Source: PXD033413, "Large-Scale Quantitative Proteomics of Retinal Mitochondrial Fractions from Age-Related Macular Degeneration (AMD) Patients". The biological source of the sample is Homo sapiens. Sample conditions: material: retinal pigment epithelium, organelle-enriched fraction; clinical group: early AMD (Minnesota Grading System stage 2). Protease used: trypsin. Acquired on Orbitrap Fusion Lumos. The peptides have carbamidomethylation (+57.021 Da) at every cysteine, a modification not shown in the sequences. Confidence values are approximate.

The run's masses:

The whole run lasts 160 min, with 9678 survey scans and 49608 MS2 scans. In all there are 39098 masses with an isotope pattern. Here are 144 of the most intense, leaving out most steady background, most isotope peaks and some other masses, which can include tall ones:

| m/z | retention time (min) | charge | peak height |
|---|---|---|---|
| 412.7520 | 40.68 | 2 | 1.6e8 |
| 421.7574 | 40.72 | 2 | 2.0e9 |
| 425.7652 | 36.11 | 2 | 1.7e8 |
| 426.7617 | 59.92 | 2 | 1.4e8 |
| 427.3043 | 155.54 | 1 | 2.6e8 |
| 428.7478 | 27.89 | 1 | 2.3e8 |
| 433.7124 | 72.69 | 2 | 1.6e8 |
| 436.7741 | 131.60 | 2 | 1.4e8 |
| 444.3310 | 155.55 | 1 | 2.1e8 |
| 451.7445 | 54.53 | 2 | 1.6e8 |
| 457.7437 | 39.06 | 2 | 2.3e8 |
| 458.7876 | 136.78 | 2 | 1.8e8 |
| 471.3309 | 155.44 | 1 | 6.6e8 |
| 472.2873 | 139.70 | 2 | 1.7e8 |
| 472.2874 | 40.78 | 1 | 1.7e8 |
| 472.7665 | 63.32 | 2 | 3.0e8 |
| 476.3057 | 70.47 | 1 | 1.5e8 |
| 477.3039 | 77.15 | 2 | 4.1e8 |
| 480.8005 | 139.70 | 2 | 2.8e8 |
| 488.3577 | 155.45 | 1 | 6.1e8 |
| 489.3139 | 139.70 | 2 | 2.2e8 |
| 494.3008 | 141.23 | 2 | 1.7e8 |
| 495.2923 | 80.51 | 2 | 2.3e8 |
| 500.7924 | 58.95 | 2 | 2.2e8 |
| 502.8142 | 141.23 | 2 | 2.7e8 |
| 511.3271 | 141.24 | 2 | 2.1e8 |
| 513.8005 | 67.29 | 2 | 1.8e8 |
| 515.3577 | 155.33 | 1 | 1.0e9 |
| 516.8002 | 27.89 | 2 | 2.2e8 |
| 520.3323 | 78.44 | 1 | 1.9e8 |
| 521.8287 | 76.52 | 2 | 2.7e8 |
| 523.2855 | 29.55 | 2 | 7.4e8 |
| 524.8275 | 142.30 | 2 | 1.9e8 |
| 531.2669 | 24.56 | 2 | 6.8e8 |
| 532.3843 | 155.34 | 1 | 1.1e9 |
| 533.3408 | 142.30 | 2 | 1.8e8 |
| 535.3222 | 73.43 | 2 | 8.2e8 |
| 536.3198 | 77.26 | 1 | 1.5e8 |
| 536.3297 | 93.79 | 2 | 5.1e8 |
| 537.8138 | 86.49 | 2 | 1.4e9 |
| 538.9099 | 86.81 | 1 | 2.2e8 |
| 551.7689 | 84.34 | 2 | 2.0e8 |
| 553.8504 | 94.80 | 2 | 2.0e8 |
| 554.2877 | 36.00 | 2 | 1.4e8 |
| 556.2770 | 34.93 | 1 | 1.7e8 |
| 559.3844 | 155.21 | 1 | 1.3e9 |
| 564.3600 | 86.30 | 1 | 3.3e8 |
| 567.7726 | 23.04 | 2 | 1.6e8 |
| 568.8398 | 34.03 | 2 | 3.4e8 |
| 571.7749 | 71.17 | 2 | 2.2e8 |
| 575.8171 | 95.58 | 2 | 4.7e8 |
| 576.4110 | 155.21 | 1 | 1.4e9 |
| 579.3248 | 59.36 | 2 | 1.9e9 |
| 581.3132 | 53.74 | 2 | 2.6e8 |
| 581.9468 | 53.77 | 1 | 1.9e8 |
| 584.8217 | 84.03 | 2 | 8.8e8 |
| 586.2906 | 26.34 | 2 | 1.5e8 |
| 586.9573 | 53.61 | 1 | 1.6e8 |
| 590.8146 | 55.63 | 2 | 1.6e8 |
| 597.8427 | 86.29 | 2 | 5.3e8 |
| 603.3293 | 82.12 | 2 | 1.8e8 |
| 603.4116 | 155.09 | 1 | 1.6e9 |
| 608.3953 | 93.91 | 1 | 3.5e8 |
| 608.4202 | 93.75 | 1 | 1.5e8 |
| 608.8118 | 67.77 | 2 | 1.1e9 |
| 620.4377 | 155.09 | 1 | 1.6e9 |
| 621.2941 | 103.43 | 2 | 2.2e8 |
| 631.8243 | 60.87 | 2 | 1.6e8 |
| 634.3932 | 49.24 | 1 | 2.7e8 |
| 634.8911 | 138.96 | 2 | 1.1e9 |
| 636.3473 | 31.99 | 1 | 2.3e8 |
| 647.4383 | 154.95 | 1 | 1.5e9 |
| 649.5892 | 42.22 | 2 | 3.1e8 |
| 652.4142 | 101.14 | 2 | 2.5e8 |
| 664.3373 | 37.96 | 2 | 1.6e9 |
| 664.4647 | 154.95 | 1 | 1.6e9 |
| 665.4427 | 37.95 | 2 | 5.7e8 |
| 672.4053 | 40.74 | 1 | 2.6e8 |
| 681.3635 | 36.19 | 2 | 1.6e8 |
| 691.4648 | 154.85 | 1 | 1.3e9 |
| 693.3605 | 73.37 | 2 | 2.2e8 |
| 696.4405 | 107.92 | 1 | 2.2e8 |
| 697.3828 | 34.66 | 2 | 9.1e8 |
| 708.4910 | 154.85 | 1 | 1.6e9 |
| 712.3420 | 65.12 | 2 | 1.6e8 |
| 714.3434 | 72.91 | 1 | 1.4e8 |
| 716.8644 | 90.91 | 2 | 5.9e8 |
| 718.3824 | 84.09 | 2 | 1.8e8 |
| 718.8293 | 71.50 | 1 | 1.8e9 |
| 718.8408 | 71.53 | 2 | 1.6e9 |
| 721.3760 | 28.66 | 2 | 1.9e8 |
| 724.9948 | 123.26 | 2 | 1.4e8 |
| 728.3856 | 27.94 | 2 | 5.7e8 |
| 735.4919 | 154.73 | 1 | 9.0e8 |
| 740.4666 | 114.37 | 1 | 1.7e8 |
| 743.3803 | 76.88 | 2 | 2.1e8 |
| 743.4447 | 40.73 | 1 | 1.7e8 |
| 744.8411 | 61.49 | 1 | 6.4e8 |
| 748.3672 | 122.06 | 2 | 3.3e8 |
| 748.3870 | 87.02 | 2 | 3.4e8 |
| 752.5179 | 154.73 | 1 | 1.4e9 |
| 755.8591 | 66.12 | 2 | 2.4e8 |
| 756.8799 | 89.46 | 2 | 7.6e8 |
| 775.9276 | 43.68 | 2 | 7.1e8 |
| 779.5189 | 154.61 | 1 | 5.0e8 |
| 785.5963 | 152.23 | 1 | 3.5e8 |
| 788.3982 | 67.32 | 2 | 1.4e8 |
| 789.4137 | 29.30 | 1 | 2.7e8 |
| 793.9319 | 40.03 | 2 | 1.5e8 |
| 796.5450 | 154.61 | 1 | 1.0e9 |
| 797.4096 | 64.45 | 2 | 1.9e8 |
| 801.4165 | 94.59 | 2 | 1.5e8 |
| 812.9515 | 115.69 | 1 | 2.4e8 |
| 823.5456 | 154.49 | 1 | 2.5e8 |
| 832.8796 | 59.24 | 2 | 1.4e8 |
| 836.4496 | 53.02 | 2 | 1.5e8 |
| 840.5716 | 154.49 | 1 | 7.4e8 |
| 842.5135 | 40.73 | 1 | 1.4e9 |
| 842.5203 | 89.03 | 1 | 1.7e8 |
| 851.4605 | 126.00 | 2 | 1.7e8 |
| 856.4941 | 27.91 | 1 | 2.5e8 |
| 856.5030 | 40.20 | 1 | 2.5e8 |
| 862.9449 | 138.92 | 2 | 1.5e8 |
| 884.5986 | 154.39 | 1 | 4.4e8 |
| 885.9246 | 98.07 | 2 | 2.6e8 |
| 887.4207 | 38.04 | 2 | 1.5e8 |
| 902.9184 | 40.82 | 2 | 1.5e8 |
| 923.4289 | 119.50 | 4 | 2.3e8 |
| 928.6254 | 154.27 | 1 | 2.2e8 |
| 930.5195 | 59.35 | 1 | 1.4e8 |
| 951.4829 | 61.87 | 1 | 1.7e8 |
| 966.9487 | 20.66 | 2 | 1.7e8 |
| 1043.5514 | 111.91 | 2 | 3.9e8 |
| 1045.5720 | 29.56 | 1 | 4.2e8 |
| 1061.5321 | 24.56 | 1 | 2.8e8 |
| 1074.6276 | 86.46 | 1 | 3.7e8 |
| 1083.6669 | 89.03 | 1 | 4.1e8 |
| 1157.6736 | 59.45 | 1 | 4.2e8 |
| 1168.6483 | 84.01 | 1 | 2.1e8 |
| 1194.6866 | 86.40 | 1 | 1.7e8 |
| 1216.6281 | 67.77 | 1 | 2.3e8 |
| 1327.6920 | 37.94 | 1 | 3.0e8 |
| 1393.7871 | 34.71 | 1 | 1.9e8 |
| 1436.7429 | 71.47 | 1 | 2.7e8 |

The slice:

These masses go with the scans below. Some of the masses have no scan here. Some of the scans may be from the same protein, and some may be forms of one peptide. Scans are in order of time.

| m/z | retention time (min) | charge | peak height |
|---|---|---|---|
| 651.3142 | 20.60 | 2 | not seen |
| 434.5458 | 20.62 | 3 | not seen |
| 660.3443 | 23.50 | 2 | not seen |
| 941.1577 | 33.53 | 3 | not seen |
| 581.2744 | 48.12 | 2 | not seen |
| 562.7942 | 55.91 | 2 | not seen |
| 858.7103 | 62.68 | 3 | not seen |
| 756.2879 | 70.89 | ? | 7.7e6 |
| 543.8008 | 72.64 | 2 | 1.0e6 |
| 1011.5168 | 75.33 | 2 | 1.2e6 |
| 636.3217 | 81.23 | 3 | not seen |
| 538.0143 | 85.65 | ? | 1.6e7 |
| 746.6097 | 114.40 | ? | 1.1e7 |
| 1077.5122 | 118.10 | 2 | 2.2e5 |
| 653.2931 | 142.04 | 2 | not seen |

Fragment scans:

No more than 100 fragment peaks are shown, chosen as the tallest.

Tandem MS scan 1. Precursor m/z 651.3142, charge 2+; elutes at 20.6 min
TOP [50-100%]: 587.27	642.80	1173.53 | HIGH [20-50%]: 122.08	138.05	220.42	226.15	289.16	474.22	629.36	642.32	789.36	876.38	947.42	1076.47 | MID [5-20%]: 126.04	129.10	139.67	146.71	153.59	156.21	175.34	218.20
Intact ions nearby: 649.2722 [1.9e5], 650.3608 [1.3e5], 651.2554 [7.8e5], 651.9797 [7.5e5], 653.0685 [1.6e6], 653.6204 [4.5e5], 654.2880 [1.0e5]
Interpretation: KPEASHSFENR - 0.99
Labelled peaks: y2 (289.16); y6 (789.36); y7 (876.38); y8 (947.42); y8^2+ (474.22); y9 (1076.47); y10 (1173.53); y10^2+ (587.27); b2 (226.15); precursor-H2O^2+ (642.32); precursor-NH3^2+ (642.80)

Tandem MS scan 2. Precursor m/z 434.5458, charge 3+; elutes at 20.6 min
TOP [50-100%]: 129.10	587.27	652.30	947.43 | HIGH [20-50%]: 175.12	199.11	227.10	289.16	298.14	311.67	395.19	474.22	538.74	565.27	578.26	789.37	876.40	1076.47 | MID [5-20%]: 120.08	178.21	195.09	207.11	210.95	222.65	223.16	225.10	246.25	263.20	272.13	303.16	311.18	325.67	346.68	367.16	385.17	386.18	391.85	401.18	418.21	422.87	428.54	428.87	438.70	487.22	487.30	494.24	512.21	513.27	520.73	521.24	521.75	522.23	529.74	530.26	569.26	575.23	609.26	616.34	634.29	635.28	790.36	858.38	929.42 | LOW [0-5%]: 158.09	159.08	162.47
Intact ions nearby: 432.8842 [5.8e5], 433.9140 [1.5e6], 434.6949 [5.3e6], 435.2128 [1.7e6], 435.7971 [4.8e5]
Same neutral mass as scan 1, at another charge and at about the same time. Recurring here: that scan's y2, y6, y7, y8, y8^2+, y9 and y10^2+.
Interpretation: KPEASHSFENR - 0.99
Labelled peaks: y1 (175.12); y2 (289.16); y3 (418.21); y4 (565.27); y5 (652.30); y6 (789.37); y6^2+ (395.19); y7 (876.40); y7^2+ (438.70); y8 (947.43); y8^2+ (474.22); y9 (1076.47); y9^2+ (538.74); y10^2+ (587.27); y10^3+ (391.85); b5 (513.27); b6^2+ (325.67); y1-NH3 (158.09); y2-NH3 (272.13); y3-NH3 (401.18); y5-H2O (634.29); y5-NH3 (635.28); y6-H2O^2+ (386.18); y7-H2O (858.38); y8-H2O (929.42); y9-H2O^2+ (529.74); y10-H2O^2+ (578.26); precursor-H2O^3+ (428.54); precursor-NH3^3+ (428.87); internal-AS (159.08); internal-PE-CO (199.11); internal-SH (225.10); internal-PE (227.10); internal-PEA (298.14); internal-PEAS (385.17); internal-PEASH (522.23); immonium F (120.08)

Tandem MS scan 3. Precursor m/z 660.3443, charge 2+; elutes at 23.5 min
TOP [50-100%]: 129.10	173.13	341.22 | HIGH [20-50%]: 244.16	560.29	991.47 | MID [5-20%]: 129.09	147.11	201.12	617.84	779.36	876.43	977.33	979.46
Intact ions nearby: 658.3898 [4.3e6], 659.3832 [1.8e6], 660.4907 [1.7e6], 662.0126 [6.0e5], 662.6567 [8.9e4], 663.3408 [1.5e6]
Interpretation: SIKDDEYKPPK - 0.99
Labelled peaks: y1 (147.11); y2 (244.16); y3 (341.22); y8 (991.47); y9^2+ (560.29); b2 (201.12); b8 (979.46); y1-H2O (129.10); a2 (173.13)

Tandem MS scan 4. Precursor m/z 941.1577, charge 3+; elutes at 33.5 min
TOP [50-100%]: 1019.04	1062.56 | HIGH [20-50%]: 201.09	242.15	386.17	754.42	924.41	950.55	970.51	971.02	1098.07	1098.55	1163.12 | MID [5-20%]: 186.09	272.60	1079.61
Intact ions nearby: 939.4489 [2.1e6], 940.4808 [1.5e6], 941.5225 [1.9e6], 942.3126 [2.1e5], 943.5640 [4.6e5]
Interpretation: AEGQLQASPPGAAEGHLEKPVPEPQRK - 0.90
Labelled peaks: y6 (754.42); y8 (950.55); y18^2+ (970.51); y19^2+ (1019.04); y20^2+ (1062.56); y21^2+ (1098.07); b2 (201.09); b4 (386.17); internal-GQ (186.09); internal-QL (242.15)

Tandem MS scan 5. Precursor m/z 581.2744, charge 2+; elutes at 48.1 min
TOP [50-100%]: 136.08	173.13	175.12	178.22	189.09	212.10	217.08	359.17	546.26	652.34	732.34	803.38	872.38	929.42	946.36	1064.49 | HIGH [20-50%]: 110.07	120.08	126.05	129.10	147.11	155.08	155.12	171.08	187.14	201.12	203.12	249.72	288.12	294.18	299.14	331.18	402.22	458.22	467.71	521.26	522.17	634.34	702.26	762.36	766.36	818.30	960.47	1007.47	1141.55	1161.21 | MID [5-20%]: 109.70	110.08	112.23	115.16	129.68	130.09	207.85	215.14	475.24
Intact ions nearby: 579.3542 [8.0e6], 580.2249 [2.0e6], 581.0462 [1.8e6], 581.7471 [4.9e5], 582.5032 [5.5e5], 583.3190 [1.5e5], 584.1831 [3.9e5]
Interpretation: PGGFAWGEGQR - 0.99
Labelled peaks: y1 (175.12); y5 (546.26); y6 (732.34); y7 (803.38); y9 (1007.47); y10 (1064.49); b2 (155.08); b3 (212.10); b4 (359.17); a4 (331.18); immonium F (120.08)

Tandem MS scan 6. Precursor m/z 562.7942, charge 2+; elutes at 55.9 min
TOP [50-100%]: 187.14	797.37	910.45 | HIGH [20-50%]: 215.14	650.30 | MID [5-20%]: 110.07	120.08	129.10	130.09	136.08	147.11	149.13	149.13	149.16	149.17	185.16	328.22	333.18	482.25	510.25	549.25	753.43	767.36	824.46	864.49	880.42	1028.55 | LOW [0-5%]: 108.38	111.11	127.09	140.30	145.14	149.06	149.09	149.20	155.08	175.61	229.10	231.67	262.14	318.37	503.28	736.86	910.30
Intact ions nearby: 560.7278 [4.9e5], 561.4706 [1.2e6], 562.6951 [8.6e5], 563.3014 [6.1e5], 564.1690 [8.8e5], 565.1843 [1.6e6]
Interpretation: TLLFTSEGEK - 0.99
Labelled peaks: y1 (147.11); y3 (333.18); y5 (549.25); y6 (650.30); y7 (797.37); y8 (910.45); b2 (215.14); b3 (328.22); y1-H2O (129.10); y1-NH3 (130.09); a2 (187.14); immonium F (120.08)

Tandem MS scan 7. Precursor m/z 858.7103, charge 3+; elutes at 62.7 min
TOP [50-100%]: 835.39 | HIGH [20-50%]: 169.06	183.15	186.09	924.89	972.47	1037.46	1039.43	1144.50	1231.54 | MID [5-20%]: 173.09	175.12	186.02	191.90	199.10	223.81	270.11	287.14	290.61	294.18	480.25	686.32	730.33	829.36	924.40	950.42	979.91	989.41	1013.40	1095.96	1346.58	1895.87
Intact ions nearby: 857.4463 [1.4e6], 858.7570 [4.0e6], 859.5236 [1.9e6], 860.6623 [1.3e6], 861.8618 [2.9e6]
Interpretation: GQTPLTEGSEDLDGHSDPEESFAR - 0.99
Labelled peaks: y1 (175.12); y4 (480.25); y7 (835.39); y8 (950.42); y9 (1037.46); y11 (1231.54); y12 (1346.58); y13^2+ (730.33); y17^2+ (924.40); y19^2+ (1039.43); y20^2+ (1095.96); y21^2+ (1144.50); b2 (186.09); b3 (287.14); y18-H2O^2+ (979.91); b2-NH3 (169.06); b3-NH3 (270.11)

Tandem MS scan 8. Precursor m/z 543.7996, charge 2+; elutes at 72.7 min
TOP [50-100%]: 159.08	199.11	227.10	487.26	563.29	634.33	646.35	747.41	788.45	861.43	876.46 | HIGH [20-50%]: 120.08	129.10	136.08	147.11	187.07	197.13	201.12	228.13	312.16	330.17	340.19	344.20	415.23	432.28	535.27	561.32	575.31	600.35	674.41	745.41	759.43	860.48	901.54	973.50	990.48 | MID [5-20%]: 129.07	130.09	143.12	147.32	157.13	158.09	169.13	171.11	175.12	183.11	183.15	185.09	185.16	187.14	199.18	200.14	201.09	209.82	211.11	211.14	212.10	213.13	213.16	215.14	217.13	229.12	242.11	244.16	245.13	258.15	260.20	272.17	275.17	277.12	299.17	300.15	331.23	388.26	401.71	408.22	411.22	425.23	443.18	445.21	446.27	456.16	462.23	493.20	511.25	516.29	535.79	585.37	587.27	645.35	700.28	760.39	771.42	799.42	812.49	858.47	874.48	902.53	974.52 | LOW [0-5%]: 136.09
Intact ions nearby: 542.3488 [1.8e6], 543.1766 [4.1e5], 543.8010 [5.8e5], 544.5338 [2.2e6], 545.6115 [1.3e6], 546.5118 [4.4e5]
Interpretation: LPELAPSGFR - 0.99
Labelled peaks: y1 (175.12); y5 (563.29); y6 (634.33); y7 (747.41); y8 (876.46); y9^2+ (487.26); b2 (211.14); b3 (340.19); y1-NH3 (158.09); a2 (183.15); immonium F (120.08)
Probably co-isolated: DALNIETAIK/2 at m/z 544.30, with y1 (147.11); b2 (187.07); y2 (260.20); y3 (331.23); y4 (432.28); y5 (561.32); y6 (674.41); y7 (788.45); y8 (901.54)

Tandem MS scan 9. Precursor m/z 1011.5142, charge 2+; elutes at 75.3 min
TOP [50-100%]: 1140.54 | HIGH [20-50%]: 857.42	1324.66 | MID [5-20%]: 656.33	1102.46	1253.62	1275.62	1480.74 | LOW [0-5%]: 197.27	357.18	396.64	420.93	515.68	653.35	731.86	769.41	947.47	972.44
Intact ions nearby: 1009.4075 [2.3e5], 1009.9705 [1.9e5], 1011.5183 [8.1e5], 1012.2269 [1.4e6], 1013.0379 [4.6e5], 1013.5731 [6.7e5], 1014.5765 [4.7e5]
Interpretation: LLGEEGVALPAN[Deamidated]GAGGPGGASAR - 0.90
Labelled peaks: y11 (857.42); y12 (972.44); y14 (1140.54); y15 (1253.62); y16 (1324.66); y18 (1480.74); b8 (769.41); internal-EGVA (357.18)

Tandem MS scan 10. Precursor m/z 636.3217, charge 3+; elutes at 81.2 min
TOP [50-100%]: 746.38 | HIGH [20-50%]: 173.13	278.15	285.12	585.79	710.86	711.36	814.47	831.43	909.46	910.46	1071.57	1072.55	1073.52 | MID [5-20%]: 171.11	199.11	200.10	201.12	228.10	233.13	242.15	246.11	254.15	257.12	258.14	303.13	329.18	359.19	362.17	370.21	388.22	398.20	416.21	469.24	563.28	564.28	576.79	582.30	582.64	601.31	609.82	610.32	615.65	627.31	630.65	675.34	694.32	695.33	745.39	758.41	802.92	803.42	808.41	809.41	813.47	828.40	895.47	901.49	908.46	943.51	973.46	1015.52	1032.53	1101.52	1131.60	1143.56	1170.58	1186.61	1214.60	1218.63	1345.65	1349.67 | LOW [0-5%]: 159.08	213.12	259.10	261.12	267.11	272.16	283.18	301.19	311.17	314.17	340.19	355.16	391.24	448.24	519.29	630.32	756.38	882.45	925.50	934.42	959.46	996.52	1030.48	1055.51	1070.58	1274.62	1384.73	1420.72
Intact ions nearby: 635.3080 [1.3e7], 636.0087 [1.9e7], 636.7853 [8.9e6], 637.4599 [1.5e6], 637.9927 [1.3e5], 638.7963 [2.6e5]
Interpretation: SGTGIAAMSVMRPEQIMK - 0.99
Labelled peaks: y2 (278.15); y3 (391.24); y4 (519.29); y6 (745.39); y7 (901.49); y8 (1032.53); y9 (1131.60); y10 (1218.63); y10^2+ (609.82); y11 (1349.67); y11^2+ (675.34); y12 (1420.72); y12^2+ (710.86); y13^2+ (746.38); y14^2+ (802.92); y15^2+ (831.43); y17^2+ (910.46); b3 (246.11); b4 (303.13); b5 (416.21); b13^2+ (630.32); y2-NH3 (261.12); y10-NH3^2+ (601.31); b3-H2O (228.10); b4-H2O (285.12); b5-H2O (398.20); b6-H2O (469.24); a5 (388.22); precursor-NH3^3+ (630.65); internal-GT (159.08); internal-GI (171.11); internal-QI (242.15); internal-TGI-H2O (254.15); internal-TGI (272.16); internal-GTGI (329.18); internal-PEQ (355.16); y12^2+ isotope (711.36); y14^2+ isotope (803.42)
Probably co-isolated: TPYTIMFGPDK/2 at m/z 635.31, with b2 (199.11); y3 (359.19); b3 (362.17); y5 (563.28); y6 (694.32); y8 (908.46)

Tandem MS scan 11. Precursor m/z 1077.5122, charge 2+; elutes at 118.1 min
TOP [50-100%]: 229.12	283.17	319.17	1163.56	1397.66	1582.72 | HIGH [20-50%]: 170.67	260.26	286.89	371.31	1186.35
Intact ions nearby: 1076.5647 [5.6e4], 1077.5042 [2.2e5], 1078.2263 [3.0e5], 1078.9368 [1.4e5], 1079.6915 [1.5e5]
Interpretation: DLLTEGQSFSSLDEEALGSR - 0.90
Labelled peaks: y3 (319.17); y11 (1163.56); y13 (1397.66); y15 (1582.72); b2 (229.12)

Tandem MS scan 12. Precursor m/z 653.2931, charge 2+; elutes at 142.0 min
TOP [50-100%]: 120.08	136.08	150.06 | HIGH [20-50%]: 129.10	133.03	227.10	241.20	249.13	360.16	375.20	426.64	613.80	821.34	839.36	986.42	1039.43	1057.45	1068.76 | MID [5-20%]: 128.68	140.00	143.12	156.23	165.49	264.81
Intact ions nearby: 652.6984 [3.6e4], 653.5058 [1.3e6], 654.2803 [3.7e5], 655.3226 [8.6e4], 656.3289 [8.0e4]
Interpretation: SGPEYASFFAVM - 0.80
Labelled peaks: y1 (150.06); y2 (249.13); b8 (839.36); b9 (986.42); b10 (1057.45); b8-H2O (821.34); b10-H2O (1039.43); internal-PE (227.10); immonium F (120.08); immonium Y (136.08)

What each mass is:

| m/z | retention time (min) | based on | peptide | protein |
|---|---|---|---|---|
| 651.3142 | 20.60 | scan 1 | KPEASHSFENR | NDUFV3 |
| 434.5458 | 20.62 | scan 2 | KPEASHSFENR | NDUFV3 |
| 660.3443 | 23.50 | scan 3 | SIKDDEYKPPK | SLC30A7 |
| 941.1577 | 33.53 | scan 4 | AEGQLQASPPGAAEGHLEKPVPEPQRK | NDUFV3 |
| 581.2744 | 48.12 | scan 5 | PGGFAWGEGQR | DERL2 |
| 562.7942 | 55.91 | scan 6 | TLLFTSEGEK | CA5B |
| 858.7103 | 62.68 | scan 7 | GQTPLTEGSEDLDGHSDPEESFAR | RETREG3 |
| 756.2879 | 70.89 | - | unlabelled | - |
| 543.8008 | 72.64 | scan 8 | LPELAPSGFR | TSKU |
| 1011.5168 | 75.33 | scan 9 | LLGEEGVALPAN[Deamidated]GAGGPGGASAR | SLC12A9 |
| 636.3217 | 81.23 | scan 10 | SGTGIAAMSVMRPEQIMK | ATP6V0C |
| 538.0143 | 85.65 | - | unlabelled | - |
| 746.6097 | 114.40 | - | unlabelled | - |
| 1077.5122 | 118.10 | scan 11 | DLLTEGQSFSSLDEEALGSR | PIP5K1B |
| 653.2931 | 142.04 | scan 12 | SGPEYASFFAVM (uncertain) | ATP6V0C, if the peptide is right |

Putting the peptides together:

- Scans 1, 2 and 4: 2 peptides of Isoform 2 of NADH dehydrogenase [ubiquinone] flavoprotein 3, mitochondrial (NDUFV3, P56181-2). These scans cover residues 187-197 and 318-344 of its 473 residues.